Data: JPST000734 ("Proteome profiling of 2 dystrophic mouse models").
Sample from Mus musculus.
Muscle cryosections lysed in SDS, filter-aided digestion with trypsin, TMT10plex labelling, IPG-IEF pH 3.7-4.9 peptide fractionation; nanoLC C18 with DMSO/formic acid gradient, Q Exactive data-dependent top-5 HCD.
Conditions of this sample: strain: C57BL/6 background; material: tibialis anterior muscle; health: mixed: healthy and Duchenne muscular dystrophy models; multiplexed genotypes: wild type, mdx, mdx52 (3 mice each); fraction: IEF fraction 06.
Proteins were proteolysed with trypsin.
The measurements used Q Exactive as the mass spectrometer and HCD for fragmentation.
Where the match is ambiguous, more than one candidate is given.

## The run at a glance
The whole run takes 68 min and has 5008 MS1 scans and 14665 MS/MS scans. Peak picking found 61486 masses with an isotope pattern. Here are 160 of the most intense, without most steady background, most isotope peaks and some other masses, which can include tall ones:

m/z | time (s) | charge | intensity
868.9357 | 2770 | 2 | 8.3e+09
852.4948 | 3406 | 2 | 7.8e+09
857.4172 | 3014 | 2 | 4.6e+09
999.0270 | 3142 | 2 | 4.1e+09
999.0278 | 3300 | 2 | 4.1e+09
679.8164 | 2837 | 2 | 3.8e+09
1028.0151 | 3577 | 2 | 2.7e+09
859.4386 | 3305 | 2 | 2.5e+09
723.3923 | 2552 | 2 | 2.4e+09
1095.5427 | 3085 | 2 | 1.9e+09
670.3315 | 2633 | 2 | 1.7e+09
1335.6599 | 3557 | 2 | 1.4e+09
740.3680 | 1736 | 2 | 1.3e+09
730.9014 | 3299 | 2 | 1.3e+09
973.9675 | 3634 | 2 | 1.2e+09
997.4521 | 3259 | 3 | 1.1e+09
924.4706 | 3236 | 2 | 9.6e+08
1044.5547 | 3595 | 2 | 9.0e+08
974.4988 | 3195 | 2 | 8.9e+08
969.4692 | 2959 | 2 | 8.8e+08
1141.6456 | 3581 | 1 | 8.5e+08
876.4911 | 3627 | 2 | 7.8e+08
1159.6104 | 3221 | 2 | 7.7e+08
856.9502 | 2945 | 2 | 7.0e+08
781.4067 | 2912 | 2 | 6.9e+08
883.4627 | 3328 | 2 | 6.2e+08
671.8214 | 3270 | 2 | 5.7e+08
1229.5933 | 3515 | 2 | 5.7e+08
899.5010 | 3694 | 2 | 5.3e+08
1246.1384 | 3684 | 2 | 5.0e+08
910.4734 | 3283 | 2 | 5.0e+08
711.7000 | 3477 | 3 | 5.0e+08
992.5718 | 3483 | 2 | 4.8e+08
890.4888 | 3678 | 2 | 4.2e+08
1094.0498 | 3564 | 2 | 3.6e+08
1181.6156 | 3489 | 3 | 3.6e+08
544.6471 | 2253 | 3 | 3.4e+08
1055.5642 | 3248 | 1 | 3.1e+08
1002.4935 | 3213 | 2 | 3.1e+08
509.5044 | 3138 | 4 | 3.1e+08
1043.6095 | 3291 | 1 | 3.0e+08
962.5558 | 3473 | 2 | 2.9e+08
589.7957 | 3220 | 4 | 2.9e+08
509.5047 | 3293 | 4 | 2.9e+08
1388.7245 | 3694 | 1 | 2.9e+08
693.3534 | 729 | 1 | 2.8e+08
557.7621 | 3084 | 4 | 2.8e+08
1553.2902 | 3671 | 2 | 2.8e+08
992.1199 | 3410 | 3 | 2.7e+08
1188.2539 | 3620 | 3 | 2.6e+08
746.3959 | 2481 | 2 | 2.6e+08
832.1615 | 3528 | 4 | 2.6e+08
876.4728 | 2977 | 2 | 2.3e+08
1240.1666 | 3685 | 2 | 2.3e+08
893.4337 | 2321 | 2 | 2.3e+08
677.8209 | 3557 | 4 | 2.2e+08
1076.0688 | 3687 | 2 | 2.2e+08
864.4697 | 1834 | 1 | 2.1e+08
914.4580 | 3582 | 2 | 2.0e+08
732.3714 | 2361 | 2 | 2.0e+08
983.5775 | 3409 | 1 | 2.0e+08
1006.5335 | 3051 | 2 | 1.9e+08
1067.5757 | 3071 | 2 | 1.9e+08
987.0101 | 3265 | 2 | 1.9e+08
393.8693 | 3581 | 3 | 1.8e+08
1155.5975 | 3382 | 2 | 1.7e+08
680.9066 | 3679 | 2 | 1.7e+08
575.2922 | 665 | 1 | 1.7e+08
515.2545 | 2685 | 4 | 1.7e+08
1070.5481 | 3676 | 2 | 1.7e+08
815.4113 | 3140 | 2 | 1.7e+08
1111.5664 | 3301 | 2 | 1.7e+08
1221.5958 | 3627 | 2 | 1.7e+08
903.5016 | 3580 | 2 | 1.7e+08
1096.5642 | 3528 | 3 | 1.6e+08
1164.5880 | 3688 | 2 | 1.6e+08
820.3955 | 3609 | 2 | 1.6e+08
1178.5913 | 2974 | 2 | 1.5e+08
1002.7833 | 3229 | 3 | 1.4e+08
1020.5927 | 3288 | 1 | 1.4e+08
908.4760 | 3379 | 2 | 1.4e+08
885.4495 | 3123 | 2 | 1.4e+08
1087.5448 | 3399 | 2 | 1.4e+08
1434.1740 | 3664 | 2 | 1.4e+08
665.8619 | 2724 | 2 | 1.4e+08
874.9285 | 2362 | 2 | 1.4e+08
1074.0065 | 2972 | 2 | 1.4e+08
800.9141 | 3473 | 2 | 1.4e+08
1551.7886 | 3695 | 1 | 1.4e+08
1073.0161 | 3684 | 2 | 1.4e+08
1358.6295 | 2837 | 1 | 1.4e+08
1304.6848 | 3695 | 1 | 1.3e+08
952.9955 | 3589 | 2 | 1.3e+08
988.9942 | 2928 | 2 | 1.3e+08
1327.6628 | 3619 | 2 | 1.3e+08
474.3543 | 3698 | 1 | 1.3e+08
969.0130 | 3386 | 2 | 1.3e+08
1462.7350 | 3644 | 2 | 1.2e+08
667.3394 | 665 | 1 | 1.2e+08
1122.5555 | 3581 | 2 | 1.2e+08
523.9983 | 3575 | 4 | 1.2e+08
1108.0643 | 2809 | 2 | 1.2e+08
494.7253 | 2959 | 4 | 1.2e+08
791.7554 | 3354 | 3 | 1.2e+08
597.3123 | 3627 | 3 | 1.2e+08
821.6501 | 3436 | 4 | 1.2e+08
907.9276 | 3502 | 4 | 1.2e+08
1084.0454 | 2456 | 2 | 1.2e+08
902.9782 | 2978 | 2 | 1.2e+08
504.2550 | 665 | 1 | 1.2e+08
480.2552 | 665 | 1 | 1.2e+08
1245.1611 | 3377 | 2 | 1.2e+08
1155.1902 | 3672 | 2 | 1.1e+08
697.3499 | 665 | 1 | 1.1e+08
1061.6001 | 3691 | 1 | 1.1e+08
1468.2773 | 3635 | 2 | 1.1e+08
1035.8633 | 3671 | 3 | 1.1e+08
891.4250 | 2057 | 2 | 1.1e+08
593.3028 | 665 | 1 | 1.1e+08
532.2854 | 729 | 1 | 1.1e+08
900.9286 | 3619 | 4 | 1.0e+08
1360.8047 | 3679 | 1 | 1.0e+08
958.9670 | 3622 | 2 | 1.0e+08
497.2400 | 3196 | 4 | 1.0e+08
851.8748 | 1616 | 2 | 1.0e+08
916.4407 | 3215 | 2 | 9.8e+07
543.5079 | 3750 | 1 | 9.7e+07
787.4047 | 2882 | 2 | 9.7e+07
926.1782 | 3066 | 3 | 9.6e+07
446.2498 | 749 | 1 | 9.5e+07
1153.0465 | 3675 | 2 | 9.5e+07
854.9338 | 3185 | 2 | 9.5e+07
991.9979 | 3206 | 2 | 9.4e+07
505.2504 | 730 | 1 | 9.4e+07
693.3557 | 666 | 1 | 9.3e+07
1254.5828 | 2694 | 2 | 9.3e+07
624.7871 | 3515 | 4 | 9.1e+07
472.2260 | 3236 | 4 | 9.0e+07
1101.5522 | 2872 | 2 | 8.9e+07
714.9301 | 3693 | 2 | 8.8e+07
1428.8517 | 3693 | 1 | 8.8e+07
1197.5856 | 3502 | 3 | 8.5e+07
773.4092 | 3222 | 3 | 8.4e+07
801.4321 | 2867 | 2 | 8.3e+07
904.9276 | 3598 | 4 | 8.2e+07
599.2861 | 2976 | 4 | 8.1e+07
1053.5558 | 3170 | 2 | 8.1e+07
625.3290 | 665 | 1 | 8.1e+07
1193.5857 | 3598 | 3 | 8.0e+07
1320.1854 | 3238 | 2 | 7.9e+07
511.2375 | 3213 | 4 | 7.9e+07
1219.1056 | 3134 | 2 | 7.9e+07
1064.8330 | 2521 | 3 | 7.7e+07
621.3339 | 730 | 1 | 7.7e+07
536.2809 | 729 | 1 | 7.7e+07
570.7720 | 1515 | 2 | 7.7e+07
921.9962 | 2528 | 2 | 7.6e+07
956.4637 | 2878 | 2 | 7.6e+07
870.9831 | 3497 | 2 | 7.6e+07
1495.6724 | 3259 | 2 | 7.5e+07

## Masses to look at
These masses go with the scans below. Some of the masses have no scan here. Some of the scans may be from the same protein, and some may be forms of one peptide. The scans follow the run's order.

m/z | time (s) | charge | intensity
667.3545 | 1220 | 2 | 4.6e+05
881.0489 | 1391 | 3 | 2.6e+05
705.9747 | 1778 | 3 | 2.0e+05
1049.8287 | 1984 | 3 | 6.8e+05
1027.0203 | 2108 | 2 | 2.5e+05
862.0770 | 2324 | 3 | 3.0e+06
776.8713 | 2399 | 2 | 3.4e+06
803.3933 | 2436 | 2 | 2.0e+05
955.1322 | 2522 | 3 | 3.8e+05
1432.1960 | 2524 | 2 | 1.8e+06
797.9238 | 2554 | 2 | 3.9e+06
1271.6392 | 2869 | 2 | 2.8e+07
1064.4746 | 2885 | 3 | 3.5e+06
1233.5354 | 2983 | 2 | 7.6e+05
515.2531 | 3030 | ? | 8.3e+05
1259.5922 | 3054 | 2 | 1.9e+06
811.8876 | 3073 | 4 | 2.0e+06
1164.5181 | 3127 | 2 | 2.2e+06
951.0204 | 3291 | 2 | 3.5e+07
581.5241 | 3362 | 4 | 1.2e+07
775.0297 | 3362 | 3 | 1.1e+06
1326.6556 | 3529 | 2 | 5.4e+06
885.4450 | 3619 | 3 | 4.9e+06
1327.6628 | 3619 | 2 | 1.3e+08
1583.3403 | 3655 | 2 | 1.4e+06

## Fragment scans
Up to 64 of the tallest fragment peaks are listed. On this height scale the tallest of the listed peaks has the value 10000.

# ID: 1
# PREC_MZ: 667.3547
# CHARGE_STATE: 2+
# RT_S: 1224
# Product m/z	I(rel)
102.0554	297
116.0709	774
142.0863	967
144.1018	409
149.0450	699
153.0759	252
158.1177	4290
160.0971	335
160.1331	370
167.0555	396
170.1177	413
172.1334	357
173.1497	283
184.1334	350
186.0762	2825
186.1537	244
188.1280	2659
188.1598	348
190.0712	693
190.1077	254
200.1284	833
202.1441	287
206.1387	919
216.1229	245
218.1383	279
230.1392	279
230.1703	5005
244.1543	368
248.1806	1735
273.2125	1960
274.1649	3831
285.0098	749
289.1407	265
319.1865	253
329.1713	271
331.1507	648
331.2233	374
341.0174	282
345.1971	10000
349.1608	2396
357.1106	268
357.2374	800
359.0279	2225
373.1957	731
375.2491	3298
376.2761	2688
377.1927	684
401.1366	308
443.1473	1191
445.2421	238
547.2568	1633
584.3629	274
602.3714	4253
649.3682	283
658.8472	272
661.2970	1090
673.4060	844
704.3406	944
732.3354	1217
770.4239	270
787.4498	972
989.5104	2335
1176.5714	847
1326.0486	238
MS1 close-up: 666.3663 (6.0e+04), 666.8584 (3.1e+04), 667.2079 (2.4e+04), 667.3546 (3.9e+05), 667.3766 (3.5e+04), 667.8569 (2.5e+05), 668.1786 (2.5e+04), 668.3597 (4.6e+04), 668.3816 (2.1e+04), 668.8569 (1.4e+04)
Annotated peaks:
  102.0554 imm(E)
  230.1703 tag ion
  345.1971 b1
  376.2761 y1
  547.2568 b3
  584.3629 y3-H2O
  602.3714 y3
  661.2970 b4
  673.4060 y4
  704.3406 a5
  732.3354 b5
  770.4239 y5-NH3
  787.4498 y5
  989.5104 y7
Putative peptide: (+229.16)-N(+0.98)SDNAPEK(+229.16), 0.99

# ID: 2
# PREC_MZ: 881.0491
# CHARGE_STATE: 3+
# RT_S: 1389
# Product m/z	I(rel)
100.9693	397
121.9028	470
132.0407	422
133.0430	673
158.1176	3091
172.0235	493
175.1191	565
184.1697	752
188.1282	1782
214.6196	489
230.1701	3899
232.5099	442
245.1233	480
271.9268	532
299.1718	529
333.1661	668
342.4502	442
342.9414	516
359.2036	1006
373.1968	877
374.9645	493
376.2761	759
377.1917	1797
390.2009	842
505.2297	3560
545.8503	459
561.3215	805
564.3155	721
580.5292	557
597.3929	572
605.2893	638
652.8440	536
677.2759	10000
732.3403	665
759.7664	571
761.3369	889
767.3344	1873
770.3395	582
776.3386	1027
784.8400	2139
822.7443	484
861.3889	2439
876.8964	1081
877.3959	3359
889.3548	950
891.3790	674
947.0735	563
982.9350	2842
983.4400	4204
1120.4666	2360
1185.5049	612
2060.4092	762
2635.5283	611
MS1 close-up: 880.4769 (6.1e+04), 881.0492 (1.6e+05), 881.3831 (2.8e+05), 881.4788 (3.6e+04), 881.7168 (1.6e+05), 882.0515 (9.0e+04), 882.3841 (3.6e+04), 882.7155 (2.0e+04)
Annotated peaks:
  133.0430 imm(C(cam))
  175.1191 y1
  230.1701 tag ion
  245.1233 y2-NH3
  359.2036 y3
  390.2009 b1
  505.2297 b2
  677.2759 b4
  732.3403 y6
  761.3369 b9++
  861.3889 y7
  876.8964 y13++
  889.3548 b6
  982.9350 y15++
  983.4400 y15++ M+1
  1120.4666 y10
Putative peptide: (+229.16)-C(+57.02)DGDPDC(+57.02)K(+229.16)DGSDEVNC(+57.02)PSR, 0.99

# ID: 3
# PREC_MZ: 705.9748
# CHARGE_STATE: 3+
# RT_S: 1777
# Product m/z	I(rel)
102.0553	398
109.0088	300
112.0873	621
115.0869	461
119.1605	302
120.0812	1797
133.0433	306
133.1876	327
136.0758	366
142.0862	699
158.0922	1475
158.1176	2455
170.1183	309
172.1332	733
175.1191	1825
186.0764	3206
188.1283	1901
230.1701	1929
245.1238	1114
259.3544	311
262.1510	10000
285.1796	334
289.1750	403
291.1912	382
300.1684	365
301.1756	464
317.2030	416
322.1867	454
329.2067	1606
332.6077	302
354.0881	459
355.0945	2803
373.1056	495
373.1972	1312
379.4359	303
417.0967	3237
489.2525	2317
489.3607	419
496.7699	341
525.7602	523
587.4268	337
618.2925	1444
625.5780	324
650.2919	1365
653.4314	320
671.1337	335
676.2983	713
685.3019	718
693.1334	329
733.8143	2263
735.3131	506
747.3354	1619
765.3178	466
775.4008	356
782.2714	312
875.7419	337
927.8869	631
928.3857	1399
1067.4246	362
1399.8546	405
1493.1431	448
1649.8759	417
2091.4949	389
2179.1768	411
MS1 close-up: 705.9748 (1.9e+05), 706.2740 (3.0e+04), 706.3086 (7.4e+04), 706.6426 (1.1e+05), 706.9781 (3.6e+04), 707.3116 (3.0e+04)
Annotated peaks:
  102.0553 imm(E)
  112.0873 imm(R-NH3)
  120.0812 imm(F)
  133.0433 imm(C(cam))
  158.0922 y1-NH3
  175.1191 y1
  230.1701 tag ion
  245.1238 y2-NH3
  262.1510 y2
  317.2030 b1
  489.2525 b3
  525.7602 b7++
  618.2925 b4
  650.2919 y5
  676.2983 b10++
  733.8143 b11++
  747.3354 b5
  765.3178 y6
  927.8869 b14++
Putative peptide: (+229.16)-SGDEEFRGEDDLC(+57.02)DSR, 0.99

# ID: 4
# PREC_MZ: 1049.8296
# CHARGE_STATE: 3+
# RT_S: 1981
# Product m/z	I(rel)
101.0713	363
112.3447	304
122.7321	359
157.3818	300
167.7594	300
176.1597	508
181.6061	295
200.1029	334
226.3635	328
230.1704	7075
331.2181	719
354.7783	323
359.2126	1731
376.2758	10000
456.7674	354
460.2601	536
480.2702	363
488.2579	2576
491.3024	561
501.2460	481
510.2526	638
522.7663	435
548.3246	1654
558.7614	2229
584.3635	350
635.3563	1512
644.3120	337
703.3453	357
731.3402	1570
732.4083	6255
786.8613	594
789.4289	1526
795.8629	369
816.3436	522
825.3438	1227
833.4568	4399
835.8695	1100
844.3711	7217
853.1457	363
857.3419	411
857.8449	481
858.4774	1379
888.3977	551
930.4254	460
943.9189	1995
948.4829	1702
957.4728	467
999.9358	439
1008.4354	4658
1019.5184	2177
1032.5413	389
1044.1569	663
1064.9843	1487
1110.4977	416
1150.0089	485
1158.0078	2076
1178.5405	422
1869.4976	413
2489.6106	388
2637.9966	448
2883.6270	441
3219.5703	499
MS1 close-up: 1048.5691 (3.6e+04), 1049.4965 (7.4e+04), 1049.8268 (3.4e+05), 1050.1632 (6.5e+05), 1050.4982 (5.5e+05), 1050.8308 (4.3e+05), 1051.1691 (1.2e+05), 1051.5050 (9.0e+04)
Annotated peaks:
  101.0713 imm(Q)
  200.1029 int. QA
  230.1704 tag ion
  331.2181 a1
  359.2126 b1
  376.2758 y1
  460.2601 a2
  488.2579 b2
  491.3024 y2
  501.2460 b7++
  548.3246 y3
  558.7614 b8++
  635.3563 y4
  703.3453 a5
  731.3402 b5
  732.4083 y5
  786.8613 b12++
  833.4568 y6
  844.3711 b13++
  930.4254 y24+++
  943.9189 b15++
  948.4829 y7
  999.9358 b16-NH3++
  1008.4354 b16++
  1019.5184 y8
  1044.1569 prec-NH3+++
  1064.9843 b17++
  1158.0078 b19++
Putative peptide: (+229.16)-EEGGENRDQAQEDAQEIADTPSGDK(+229.16), 0.99

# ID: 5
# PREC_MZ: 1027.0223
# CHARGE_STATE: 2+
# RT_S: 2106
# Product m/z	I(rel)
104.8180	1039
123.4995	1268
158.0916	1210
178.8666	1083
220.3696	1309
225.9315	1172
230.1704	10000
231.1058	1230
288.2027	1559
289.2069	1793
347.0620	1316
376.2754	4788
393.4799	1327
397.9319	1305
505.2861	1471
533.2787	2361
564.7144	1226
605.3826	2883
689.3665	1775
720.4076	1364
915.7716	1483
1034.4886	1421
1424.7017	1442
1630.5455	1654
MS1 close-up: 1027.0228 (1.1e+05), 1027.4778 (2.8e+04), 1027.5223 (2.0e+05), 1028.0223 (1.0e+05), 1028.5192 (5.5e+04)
Annotated peaks:
  230.1704 tag ion
  289.2069 a1
  376.2754 y1
  505.2861 a3
  533.2787 b3
  605.3826 y3
  689.3665 b5
  720.4076 y4
  1034.4886 b8
Putative peptide: (+229.16)-SSEVGTDEALDDTQK(+229.16), 0.90

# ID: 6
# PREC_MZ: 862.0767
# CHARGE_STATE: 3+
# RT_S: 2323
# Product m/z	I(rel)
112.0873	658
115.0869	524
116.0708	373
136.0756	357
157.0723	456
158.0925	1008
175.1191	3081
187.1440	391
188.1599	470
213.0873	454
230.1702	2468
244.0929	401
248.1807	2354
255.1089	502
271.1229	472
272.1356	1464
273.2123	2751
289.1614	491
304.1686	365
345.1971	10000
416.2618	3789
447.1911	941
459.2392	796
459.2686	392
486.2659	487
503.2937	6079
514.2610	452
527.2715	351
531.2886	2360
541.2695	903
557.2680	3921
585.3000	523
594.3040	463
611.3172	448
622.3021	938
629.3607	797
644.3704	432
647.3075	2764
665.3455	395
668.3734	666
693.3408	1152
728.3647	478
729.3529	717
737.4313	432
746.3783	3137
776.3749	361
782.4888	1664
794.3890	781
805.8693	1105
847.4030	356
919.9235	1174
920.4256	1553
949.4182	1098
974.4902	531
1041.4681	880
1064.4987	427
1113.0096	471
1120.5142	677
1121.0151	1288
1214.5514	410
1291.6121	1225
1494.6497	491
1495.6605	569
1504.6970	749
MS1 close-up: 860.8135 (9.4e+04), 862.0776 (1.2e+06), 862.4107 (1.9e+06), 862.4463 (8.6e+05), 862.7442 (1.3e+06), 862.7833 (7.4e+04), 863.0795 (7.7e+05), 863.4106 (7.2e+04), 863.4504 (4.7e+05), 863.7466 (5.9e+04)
Annotated peaks:
  112.0873 imm(R-NH3)
  136.0756 imm(Y)
  158.0925 y1-NH3
  175.1191 y1
  213.0873 int. PD
  230.1702 tag ion
  244.0929 int. DQ
  272.1356 y2-NH3
  289.1614 y2
  345.1971 b1
  459.2392 b2
  486.2659 y4-NH3
  503.2937 y4
  541.2695 b7++
  594.3040 a3
  622.3021 b3
  647.3075 b9++
  665.3455 a4
  693.3408 b4
  728.3647 y6-H2O
  729.3529 y6-NH3
  746.3783 y6
  776.3749 b5-H2O
  794.3890 b5
  805.8693 b12++
  919.9235 b14++
  920.4256 b14++ M+1
  974.4902 y8
  1041.4681 b16++
  1064.4987 b7-NH3
  1120.5142 y19++
  1121.0151 y19++ M+1
  1291.6121 y11
Putative peptide: (+229.16)-N(+0.98)NYATMRPDSTEIDQDTINR, 0.98

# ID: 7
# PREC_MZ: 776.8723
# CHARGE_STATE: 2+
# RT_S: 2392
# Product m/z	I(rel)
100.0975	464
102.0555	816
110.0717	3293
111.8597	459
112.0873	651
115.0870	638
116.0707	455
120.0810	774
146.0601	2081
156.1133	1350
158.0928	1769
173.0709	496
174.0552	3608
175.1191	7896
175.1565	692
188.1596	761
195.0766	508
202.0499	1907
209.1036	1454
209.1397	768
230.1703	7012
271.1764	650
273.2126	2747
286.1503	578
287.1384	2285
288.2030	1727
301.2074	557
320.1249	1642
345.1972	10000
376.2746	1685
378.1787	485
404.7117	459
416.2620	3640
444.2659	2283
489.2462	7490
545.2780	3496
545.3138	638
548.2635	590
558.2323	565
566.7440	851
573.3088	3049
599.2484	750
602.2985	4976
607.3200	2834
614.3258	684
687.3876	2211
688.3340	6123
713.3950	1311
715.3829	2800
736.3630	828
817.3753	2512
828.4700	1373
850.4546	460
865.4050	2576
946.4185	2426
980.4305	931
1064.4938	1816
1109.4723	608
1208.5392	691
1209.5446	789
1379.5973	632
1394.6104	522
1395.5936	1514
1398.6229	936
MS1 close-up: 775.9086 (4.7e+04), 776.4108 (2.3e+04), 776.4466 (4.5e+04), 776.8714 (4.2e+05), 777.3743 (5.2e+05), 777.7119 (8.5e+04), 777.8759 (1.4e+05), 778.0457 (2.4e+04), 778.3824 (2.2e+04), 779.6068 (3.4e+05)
Annotated peaks:
  102.0555 imm(E)
  112.0873 imm(R-NH3)
  158.0928 y1-NH3
  175.1191 y1
  230.1703 tag ion
  271.1764 y2-NH3
  288.2030 y2
  320.1249 int. TW(+31.99)
  345.1972 b1
  444.2659 b2
  489.2462 y3-NH3
  545.3138 a3
  573.3088 b3
  607.3200 y4
  688.3340 b4
  736.3630 y5
  817.3753 b5
  865.4050 y6
  946.4185 b6
  980.4305 y7
  1109.4723 y8
  1208.5392 y9
  1209.5446 y9 M+1
Putative peptide: (+229.16)-DVEDEETW(+31.99)IR, 0.90

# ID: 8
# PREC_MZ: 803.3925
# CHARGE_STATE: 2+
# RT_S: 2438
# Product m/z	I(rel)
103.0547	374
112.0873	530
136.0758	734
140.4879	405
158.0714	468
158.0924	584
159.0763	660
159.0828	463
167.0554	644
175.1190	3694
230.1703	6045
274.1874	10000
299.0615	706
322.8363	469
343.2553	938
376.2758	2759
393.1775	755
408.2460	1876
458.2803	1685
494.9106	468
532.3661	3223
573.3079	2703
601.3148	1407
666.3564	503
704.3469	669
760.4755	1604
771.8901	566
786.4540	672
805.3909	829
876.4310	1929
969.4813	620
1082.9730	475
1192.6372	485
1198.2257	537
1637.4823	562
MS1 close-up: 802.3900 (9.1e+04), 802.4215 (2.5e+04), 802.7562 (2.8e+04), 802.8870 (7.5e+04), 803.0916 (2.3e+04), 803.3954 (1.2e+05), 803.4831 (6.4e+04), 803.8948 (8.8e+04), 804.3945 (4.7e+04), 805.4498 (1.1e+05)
Annotated peaks:
  112.0873 imm(R-NH3)
  158.0924 y1-NH3
  175.1190 y1
  230.1703 tag ion
  274.1874 y2
  343.2553 b1
  458.2803 b2
  573.3079 b3
  666.3564 y6-CH4SO
  704.3469 b4
  805.3909 b5
  876.4310 b6
  969.4813 y9-CH4SO
Putative peptide: (+229.16)-IDDMTAPPM(+15.99)DVR, 0.99

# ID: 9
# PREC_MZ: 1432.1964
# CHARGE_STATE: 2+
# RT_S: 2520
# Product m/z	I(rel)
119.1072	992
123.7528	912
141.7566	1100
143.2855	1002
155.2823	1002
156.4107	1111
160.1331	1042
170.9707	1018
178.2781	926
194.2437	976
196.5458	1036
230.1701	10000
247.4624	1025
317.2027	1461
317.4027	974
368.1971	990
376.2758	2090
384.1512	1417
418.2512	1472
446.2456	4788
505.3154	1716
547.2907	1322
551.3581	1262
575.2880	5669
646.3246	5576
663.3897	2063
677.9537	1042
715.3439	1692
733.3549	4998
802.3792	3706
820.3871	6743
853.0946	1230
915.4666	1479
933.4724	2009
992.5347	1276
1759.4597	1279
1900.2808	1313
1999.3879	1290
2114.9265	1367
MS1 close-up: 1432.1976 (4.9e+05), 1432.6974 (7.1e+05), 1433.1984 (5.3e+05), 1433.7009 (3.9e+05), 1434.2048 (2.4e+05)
Annotated peaks:
  230.1701 tag ion
  317.2027 b1
  376.2758 y1
  384.1512 int. PNGD
  418.2512 a2
  446.2456 b2
  505.3154 y2
  547.2907 a3
  575.2880 b3
  646.3246 b4
  663.3897 y4
  715.3439 b5-H2O
  733.3549 b5
  802.3792 b6-H2O
  820.3871 b6
  915.4666 b7-H2O
  933.4724 b7
Putative peptide: (+229.16)-SEEASSLPNGDVAGEAEGAAEGTEK(+229.16), 0.90

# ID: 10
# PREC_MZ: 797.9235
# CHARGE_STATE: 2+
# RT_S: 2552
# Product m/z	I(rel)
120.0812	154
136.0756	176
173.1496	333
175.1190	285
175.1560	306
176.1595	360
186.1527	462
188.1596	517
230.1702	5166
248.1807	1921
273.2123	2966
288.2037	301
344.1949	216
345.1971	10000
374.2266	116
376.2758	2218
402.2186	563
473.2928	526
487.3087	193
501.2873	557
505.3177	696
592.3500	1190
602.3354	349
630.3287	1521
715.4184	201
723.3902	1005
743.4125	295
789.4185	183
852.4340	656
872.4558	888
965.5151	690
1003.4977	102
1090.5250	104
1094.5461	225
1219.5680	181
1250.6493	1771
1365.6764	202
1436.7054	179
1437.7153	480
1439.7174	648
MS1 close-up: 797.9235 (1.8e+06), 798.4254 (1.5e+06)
Annotated peaks:
  230.1702 tag ion
  345.1971 b1
  374.2266 a2
  376.2758 y1
  402.2186 b2
  487.3087 y2-H2O
  505.3177 y2
  602.3354 a4
  630.3287 b4
  965.5151 y6
  1090.5250 b8
  1219.5680 b9
  1250.6493 y9
Putative peptide: (+229.16)-DGDIVDVM(+15.99)EK(+229.16), 0.98

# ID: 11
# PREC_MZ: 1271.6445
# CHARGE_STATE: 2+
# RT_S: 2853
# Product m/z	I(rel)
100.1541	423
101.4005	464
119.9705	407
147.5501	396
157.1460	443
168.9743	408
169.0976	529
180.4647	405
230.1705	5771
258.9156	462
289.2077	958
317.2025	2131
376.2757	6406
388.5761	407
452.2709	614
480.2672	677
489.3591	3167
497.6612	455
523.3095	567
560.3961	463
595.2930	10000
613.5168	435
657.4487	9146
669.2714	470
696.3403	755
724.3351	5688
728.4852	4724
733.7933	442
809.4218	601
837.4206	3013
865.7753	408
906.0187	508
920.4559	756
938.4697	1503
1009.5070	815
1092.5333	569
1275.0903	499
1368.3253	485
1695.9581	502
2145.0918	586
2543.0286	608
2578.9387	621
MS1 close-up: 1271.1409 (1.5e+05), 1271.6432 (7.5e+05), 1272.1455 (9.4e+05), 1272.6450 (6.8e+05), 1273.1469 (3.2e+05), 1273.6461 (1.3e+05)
Annotated peaks:
  169.0976 int. AP
  230.1705 tag ion
  289.2077 a1
  317.2025 b1
  376.2757 y1
  452.2709 a2
  480.2672 b2
  489.3591 y2
  560.3961 y3
  595.2930 b3
  657.4487 y4
  696.3403 a4
  724.3351 b4
  728.4852 y5
  809.4218 a5
  837.4206 b5
  920.4559 b6-H2O
  938.4697 b6
  1009.5070 b7
Putative peptide: (+229.16)-SYDEITAM(+15.99)TGDGVNDAPALK(+229.16), 0.99

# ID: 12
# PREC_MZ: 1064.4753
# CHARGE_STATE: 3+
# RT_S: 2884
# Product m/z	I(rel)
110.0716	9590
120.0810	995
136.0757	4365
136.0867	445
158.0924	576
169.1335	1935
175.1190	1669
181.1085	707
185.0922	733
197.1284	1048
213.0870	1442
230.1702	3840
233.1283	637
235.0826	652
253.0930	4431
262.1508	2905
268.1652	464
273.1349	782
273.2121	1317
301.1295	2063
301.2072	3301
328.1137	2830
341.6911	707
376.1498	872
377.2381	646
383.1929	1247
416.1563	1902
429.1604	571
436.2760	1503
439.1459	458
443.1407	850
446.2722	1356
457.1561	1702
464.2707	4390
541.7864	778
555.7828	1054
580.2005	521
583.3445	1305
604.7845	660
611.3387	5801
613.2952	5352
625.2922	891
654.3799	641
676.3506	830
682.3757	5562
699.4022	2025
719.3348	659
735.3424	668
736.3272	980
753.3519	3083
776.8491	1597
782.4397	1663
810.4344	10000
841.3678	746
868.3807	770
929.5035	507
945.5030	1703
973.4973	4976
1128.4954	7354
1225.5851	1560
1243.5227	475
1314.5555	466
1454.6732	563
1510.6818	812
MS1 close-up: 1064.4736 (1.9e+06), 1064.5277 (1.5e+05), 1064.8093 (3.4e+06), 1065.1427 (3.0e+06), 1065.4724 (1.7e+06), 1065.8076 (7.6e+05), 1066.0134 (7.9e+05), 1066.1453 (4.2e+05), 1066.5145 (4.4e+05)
Annotated peaks:
  110.0716 imm(H)
  120.0810 imm(F)
  136.0757 imm(Y)
  158.0924 y1-NH3
  169.1335 int. PV-CO
  175.1190 y1
  185.0922 int. DP-CO
  197.1284 int. PV
  213.0870 int. DP
  230.1702 tag ion
  253.0930 int. HD
  262.1508 y2
  268.1652 int. PVA
  273.1349 int. YH-CO
  273.2121 a1
  301.1295 int. YH
  301.2072 b1
  328.1137 int. DPD
  376.1498 int. DPY
  383.1929 int. PVAD
  416.1563 int. YHD
  436.2760 a2
  443.1407 int. DPDD
  457.1561 int. PDDE
  464.2707 b2
  555.7828 b7++
  583.3445 a3
  604.7845 b8-NH3++
  611.3387 b3
  613.2952 b8++
  625.2922 y5
  654.3799 a4
  682.3757 b4
  719.3348 b10++
  735.3424 y6-H2O
  736.3272 y6-NH3
  753.3519 y6
  776.8491 b11++
  782.4397 a5
  810.4344 b5
  841.3678 b12++
  868.3807 y7
  945.5030 a6
  973.4973 b6
  1128.4954 y9
  1225.5851 b8
  1243.5227 y10
  1314.5555 y11
  1510.6818 y13
Putative peptide: (+229.16)-AYFAQYHDPDDEPVADPYDQSFESR, 0.99

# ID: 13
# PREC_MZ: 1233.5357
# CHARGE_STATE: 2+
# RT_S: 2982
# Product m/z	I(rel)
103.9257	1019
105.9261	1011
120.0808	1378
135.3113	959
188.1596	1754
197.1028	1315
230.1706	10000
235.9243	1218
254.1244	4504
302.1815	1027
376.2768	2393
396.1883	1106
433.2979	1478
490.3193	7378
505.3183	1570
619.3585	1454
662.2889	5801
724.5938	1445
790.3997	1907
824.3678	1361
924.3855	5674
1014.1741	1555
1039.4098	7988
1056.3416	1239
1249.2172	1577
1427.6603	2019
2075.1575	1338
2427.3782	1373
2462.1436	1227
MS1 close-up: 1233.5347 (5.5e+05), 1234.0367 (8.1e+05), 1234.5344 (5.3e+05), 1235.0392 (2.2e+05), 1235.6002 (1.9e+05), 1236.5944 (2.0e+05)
Annotated peaks:
  120.0808 imm(F)
  230.1706 tag ion
  376.2768 y1
  433.2979 y2
  490.3193 y3
  619.3585 y4
  662.2889 b6
  924.3855 b8
  1039.4098 b9
  1427.6603 y12
Putative peptide: (+42.01)-SGGRFDFDDGGAYC(+57.02)GGWEGGK(+229.16), 0.90

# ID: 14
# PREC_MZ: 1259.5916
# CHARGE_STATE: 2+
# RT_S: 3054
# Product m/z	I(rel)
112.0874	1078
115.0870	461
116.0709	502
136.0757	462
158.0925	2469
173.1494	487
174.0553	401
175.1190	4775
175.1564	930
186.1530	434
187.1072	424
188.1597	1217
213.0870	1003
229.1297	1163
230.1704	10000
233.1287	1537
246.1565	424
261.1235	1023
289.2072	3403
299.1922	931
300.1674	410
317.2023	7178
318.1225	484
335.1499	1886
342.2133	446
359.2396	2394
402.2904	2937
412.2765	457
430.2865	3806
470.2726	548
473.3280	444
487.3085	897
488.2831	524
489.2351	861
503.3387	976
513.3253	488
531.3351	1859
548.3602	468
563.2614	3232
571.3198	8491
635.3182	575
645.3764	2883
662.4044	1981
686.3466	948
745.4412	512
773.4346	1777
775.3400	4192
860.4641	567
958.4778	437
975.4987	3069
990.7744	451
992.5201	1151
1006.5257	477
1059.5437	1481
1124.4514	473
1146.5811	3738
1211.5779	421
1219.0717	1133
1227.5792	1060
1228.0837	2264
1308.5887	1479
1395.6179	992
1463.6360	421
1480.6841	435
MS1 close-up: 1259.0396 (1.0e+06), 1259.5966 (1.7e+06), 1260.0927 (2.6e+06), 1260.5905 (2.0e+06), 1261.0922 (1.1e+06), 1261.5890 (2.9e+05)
Annotated peaks:
  112.0874 imm(R-NH3)
  136.0757 imm(Y)
  158.0925 y1-NH3
  175.1190 y1
  229.1297 y2-NH3
  230.1704 tag ion
  233.1287 int. PY-CO
  246.1565 y2
  261.1235 int. PY
  289.2072 a1
  317.2023 b1
  342.2133 y3-NH3
  359.2396 y3
  402.2904 a2
  412.2765 b2-H2O
  430.2865 b2
  470.2726 y4-H2O
  488.2831 y4
  489.2351 int. PYLD
  503.3387 a3
  513.3253 b3-H2O
  531.3351 b3
  571.3198 y5-CH4SO
  635.3182 y5
  645.3764 b4
  686.3466 y6-CH4SO
  745.4412 a5
  773.4346 b5
  860.4641 b6
  975.4987 b7
  1059.5437 y9-CH4SO
  1146.5811 y10-CH4SO
  1227.5792 prec-CH4SO++
  1228.0837 prec-CH4SO++ M+1
  1308.5887 b9
  1395.6179 b10
Putative peptide: (+229.16)-SLTNQSDW(+31.99)DSPYLDM(+15.99)ELAR, 0.85; alternatively another sequence or form, 0.15

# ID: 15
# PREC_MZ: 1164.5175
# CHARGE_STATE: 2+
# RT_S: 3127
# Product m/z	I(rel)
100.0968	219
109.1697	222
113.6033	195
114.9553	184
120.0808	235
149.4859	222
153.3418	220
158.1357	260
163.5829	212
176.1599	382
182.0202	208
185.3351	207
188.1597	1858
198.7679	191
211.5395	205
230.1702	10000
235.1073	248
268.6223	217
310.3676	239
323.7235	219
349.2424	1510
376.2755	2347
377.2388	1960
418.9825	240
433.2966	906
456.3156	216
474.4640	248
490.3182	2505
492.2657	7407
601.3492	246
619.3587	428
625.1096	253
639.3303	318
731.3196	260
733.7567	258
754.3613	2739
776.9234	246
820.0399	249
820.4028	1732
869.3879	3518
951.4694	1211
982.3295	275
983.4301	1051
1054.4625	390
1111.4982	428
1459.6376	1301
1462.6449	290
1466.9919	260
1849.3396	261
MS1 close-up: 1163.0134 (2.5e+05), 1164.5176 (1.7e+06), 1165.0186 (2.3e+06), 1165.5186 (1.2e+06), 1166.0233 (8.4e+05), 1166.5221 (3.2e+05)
Compared with scan 13, the neutral mass is about 138.04 Da lighter. Shared peaks include scan 13's y1, y2, y3 and y4.
Annotated peaks:
  120.0808 imm(F)
  230.1702 tag ion
  235.1073 int. AY
  349.2424 a1
  376.2755 y1
  377.2388 b1
  433.2966 y2
  490.3182 y3
  492.2657 b2
  601.3492 y4-H2O
  619.3587 y4
  639.3303 b3
  754.3613 b4
  820.4028 y5-NH3
  869.3879 b5
  951.4694 y7
  983.4301 b7
  1054.4625 b8
  1111.4982 y8
  1459.6376 y12
Putative peptide: (+229.16)-FDFDDGGAYC(+57.02)GGW(+31.99)EGGK(+229.16), 0.85; alternatively another sequence or form, 0.15

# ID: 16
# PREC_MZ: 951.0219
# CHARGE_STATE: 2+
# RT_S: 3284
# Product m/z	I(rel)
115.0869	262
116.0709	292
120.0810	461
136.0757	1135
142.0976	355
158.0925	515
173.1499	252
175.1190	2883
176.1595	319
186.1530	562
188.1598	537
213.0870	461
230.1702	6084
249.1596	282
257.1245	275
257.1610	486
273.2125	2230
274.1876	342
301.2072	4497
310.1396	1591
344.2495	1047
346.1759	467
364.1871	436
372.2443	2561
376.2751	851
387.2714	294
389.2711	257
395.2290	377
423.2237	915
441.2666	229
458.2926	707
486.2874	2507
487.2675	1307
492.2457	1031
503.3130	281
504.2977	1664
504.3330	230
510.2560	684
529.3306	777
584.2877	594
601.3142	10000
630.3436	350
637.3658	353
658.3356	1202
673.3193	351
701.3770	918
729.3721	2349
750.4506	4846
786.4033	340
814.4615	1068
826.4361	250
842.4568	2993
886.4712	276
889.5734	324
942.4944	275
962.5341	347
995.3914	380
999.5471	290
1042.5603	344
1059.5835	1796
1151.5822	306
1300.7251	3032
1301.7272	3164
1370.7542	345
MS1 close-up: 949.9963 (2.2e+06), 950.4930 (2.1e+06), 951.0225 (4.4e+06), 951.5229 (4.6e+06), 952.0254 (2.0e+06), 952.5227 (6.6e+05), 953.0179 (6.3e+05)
Annotated peaks:
  136.0757 imm(Y)
  158.0925 y1-NH3
  175.1190 y1
  213.0870 int. PD
  230.1702 tag ion
  257.1610 y2-NH3
  273.2125 a1
  274.1876 y2
  301.2072 b1
  310.1396 int. PPD
  344.2495 a2
  346.1759 int. LSY-H2O
  364.1871 int. LSY
  372.2443 b2
  387.2714 y3
  423.2237 int. LPPD
  458.2926 a3
  486.2874 b3
  510.2560 int. PPDLS
  584.2877 b4-NH3
  601.3142 b4
  630.3436 a5
  637.3658 y5
  658.3356 b5
  673.3193 int. PPDLSY
  701.3770 a6
  729.3721 b6
  750.4506 y6
  814.4615 a7
  842.4568 b7
  962.5341 y8
  1042.5603 y9-NH3
  1059.5835 y9
  1151.5822 b10
  1300.7251 y12
  1301.7272 y12 M+1
Putative peptide: (+229.16)-AANN(+0.98)GALPPDLSYIVR, 0.98

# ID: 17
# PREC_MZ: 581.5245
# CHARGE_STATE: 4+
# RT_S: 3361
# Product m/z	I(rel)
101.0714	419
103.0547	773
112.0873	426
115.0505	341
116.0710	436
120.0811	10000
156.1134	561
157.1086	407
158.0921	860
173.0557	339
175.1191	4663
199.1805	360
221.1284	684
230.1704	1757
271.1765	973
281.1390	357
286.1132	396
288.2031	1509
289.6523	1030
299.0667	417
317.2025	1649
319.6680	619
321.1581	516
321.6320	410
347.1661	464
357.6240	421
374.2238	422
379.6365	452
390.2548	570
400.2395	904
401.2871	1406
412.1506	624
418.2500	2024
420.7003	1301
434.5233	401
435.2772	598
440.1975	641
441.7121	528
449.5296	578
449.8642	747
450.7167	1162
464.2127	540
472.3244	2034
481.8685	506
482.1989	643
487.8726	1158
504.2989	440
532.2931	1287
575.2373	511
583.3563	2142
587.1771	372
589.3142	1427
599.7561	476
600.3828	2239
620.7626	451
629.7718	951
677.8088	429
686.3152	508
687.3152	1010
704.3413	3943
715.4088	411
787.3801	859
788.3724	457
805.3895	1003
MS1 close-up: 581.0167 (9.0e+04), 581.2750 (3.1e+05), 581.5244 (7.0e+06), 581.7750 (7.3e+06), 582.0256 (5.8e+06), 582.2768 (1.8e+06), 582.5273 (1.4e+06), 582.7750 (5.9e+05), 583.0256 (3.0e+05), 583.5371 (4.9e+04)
Annotated peaks:
  101.0714 imm(Q)
  112.0873 imm(R-NH3)
  115.0505 int. GG
  120.0811 imm(F)
  157.1086 y1-H2O
  158.0921 y1-NH3
  173.0557 int. GD
  175.1191 y1
  230.1704 tag ion
  271.1765 y2-NH3
  288.2031 y2
  317.2025 b1
  390.2548 a2
  400.2395 b2-H2O
  401.2871 y3
  418.2500 b2
  472.3244 y4
  504.2989 a3
  532.2931 b3
  583.3563 y5-NH3
  589.3142 b4
  600.3828 y5
  620.7626 y11-H2O++
  629.7718 y11++
  686.3152 y12++
  687.3152 b5-NH3
  704.3413 b5
  715.4088 y6
  787.3801 b6-H2O
  805.3895 b6
Putative peptide: (+229.16)-STNGDTFLGGEDFDQALLR and a calcium ion in place of two protons (+37.947 Da), position not fixed by the fragments, 0.90

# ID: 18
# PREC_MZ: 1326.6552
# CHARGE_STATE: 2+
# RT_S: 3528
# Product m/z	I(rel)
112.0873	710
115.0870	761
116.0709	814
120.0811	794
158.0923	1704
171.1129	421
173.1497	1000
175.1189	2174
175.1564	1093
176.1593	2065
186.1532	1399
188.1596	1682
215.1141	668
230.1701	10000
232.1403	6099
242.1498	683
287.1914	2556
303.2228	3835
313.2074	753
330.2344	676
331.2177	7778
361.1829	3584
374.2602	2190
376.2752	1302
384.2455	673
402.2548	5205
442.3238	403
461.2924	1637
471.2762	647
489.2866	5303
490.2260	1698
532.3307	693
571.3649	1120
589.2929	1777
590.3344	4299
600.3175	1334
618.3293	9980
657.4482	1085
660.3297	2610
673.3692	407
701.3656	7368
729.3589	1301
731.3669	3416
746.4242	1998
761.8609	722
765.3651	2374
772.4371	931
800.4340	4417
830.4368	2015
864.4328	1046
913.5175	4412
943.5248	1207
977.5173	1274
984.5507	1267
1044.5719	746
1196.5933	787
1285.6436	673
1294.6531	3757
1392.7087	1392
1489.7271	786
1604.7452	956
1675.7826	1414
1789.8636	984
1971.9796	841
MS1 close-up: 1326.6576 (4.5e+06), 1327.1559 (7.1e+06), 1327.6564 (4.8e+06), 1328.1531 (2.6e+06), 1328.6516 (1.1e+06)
Annotated peaks:
  112.0873 imm(R-NH3)
  120.0811 imm(F)
  158.0923 y1-NH3
  171.1129 int. VA
  175.1189 y1
  215.1141 y2-NH3
  230.1701 tag ion
  232.1403 y2
  242.1498 int. VAA
  303.2228 a1
  331.2177 b1
  361.1829 y3
  374.2602 a2
  384.2455 b2-H2O
  402.2548 b2
  461.2924 a3
  471.2762 b3-H2O
  489.2866 b3
  490.2260 y4
  589.2929 y5
  590.3344 a4
  600.3175 b4-H2O
  618.3293 b4
  660.3297 y6
  701.3656 b5-CH4SO
  731.3669 y7
  765.3651 b5
  800.4340 b6-CH4SO
  830.4368 y8
  864.4328 b6
  913.5175 b7-CH4SO
  943.5248 y9
  977.5173 b7
  984.5507 b8-CH4SO
  1044.5719 y10
  1196.5933 b10-CH4SO
  1294.6531 prec-CH4SO++
  1392.7087 y13
  1489.7271 y14
  1604.7452 y15
  1675.7826 y16
Putative peptide: (+229.16)-TASEM(+15.99)VLADD(-18.01)NFSTIVAAVEEGR, 0.75; alternatively (+229.16)-TASEM(+15.99)VLAD(-18.01)DNFSTIVAAVEEGR, 0.10
Localization is not certain.

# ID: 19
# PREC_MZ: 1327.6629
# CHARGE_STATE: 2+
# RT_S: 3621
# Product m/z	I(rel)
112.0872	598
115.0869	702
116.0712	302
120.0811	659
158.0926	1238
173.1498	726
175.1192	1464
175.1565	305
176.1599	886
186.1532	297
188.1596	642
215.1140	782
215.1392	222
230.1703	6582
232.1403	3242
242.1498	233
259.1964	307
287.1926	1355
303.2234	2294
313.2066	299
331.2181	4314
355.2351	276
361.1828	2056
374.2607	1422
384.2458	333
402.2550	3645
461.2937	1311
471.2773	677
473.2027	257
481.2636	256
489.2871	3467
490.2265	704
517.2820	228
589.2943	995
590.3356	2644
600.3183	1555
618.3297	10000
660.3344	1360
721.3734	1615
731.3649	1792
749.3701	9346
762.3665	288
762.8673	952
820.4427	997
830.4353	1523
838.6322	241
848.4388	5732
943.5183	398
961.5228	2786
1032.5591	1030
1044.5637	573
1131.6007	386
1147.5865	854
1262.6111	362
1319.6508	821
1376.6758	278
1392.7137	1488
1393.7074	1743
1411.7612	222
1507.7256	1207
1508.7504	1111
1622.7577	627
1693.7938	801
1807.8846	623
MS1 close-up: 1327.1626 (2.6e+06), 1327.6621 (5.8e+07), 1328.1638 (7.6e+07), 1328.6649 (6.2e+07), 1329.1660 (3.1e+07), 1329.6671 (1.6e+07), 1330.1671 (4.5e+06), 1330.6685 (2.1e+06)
Annotated peaks:
  112.0872 imm(R-NH3)
  120.0811 imm(F)
  158.0926 y1-NH3
  175.1192 y1
  215.1140 y2-NH3
  215.1392 int. TI
  230.1703 tag ion
  232.1403 y2
  242.1498 int. VAA
  303.2234 a1
  331.2181 b1
  355.2351 int. IVAA
  361.1828 y3
  374.2607 a2
  384.2458 b2-H2O
  402.2550 b2
  461.2937 a3
  471.2773 b3-H2O
  473.2027 y4-NH3
  489.2871 b3
  490.2265 y4
  589.2943 y5
  590.3356 a4
  600.3183 b4-H2O
  618.3297 b4
  660.3344 y6
  721.3734 a5
  731.3649 y7
  749.3701 b5
  820.4427 a6
  830.4353 y8
  848.4388 b6
  943.5183 y9
  961.5228 b7
  1032.5591 b8
  1044.5637 y10
  1131.6007 y11
  1147.5865 b9
  1262.6111 b10
  1392.7137 y13
  1393.7074 y13 M+1
  1507.7256 y14
  1622.7577 y15
  1693.7938 y16
Putative peptide: (+229.16)-TASEMVLADDNFSTIVAAVEEGR, 0.99

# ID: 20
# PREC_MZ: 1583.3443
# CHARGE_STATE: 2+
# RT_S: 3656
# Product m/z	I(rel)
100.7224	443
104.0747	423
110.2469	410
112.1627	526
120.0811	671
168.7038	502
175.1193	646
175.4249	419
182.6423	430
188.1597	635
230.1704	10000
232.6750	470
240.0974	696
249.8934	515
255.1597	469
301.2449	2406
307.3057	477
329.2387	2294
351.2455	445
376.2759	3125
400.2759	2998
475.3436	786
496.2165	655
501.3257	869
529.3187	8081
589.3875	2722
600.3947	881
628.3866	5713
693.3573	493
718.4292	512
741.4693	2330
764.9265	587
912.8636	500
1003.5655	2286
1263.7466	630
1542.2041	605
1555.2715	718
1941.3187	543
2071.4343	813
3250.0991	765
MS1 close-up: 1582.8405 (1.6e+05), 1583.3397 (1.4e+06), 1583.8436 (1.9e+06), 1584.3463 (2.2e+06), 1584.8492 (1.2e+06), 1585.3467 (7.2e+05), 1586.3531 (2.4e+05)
Annotated peaks:
  120.0811 imm(F)
  230.1704 tag ion
  301.2449 a1
  329.2387 b1
  376.2759 y1
  400.2759 b2
  475.3436 y2
  501.3257 a3
  529.3187 b3
  589.3875 y3
  600.3947 a4
  628.3866 b4
  718.4292 y4
  741.4693 b5
  1003.5655 b7
Putative peptide: (+229.16)-VAEVLFDAADANAIEEVNLAYENVK(+229.16), 0.90

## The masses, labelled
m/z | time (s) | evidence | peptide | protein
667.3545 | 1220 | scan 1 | (+229.16)-N(+0.98)SDNAPEK(+229.16) | a variant or close relative of Bin1
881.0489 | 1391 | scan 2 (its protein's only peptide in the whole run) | (+229.16)-C(+57.02)DGDPDC(+57.02)K(+229.16)DGSDEVNC(+57.02)PSR | Vldlr (rests on one peptide)
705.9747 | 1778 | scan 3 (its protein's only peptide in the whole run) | (+229.16)-SGDEEFRGEDDLC(+57.02)DSR | Akap8 (rests on one peptide)
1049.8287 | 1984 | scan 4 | (+229.16)-EEGGENRDQAQEDAQEIADTPSGDK(+229.16) | a variant or close relative of Anxa6
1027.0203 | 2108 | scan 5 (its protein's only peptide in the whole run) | (+229.16)-SSEVGTDEALDDTQK(+229.16) | Slk (rests on one peptide)
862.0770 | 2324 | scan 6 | (+229.16)-N(+0.98)NYATMRPDSTEIDQDTINR | Col6a2
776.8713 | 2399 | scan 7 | (+229.16)-DVEDEETW(+31.99)IR | Sptan1
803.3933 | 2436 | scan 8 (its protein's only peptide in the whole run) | (+229.16)-IDDMTAPPM(+15.99)DVR | Rpa2 (rests on one peptide)
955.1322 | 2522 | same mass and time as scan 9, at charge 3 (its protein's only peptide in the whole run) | (+229.16)-SEEASSLPNGDVAGEAEGAAEGTEK(+229.16) | Sh3bgr (rests on one peptide)
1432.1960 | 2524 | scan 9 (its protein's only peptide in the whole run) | (+229.16)-SEEASSLPNGDVAGEAEGAAEGTEK(+229.16) | Sh3bgr (rests on one peptide)
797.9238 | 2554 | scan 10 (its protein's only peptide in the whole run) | (+229.16)-DGDIVDVM(+15.99)EK(+229.16) | Sorbs1 (rests on one peptide)
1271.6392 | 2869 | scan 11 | (+229.16)-SYDEITAM(+15.99)TGDGVNDAPALK(+229.16) | Atp2a1
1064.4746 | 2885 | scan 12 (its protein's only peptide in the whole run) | (+229.16)-AYFAQYHDPDDEPVADPYDQSFESR | Mapk14 (rests on one peptide)
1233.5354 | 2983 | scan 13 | (+42.01)-SGGRFDFDDGGAYC(+57.02)GGWEGGK(+229.16) | Jph2
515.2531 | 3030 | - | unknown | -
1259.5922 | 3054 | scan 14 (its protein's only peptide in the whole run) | (+229.16)-SLTNQSDW(+31.99)DSPYLDM(+15.99)ELAR | Synpo2l (rests on one peptide)
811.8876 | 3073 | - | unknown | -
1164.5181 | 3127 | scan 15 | (+229.16)-FDFDDGGAYC(+57.02)GGW(+31.99)EGGK(+229.16) | Jph2
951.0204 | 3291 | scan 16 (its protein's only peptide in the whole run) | (+229.16)-AANN(+0.98)GALPPDLSYIVR | Cyc1 (rests on one peptide)
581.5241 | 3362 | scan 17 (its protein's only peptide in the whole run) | (+229.16)-STNGDTFLGGEDFDQALLR plus a calcium ion in place of two protons (+37.947 Da), site not determined | Hspa9 (rests on one peptide)
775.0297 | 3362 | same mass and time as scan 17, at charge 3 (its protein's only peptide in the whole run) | (+229.16)-STNGDTFLGGEDFDQALLR plus a calcium ion in place of two protons (+37.947 Da), site not determined | Hspa9 (rests on one peptide)
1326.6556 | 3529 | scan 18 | (+229.16)-TASEM(+15.99)VLADD(-18.01)NFSTIVAAVEEGR (site uncertain) | Atp2a1 (or a close relative)
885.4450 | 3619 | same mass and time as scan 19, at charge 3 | (+229.16)-TASEMVLADDNFSTIVAAVEEGR | Atp2a1 (or a close relative)
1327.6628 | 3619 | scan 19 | (+229.16)-TASEMVLADDNFSTIVAAVEEGR | Atp2a1 (or a close relative)
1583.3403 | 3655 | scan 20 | (+229.16)-VAEVLFDAADANAIEEVNLAYENVK(+229.16) | Dync1h1

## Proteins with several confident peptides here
- Scans 11, 18 and 19: 2 peptides of Sarcoplasmic/endoplasmic reticulum calcium ATPase 1 (Atp2a1, Q8R429). These scans cover residues 693-712 and 729-751 of its 994 residues. 1 of the peptides could also come from a close relative.
- Scans 13 and 15: 2 peptides of Junctophilin-2 (Jph2, Q9ET78). These scans cover residues 2-22 of its 696 residues.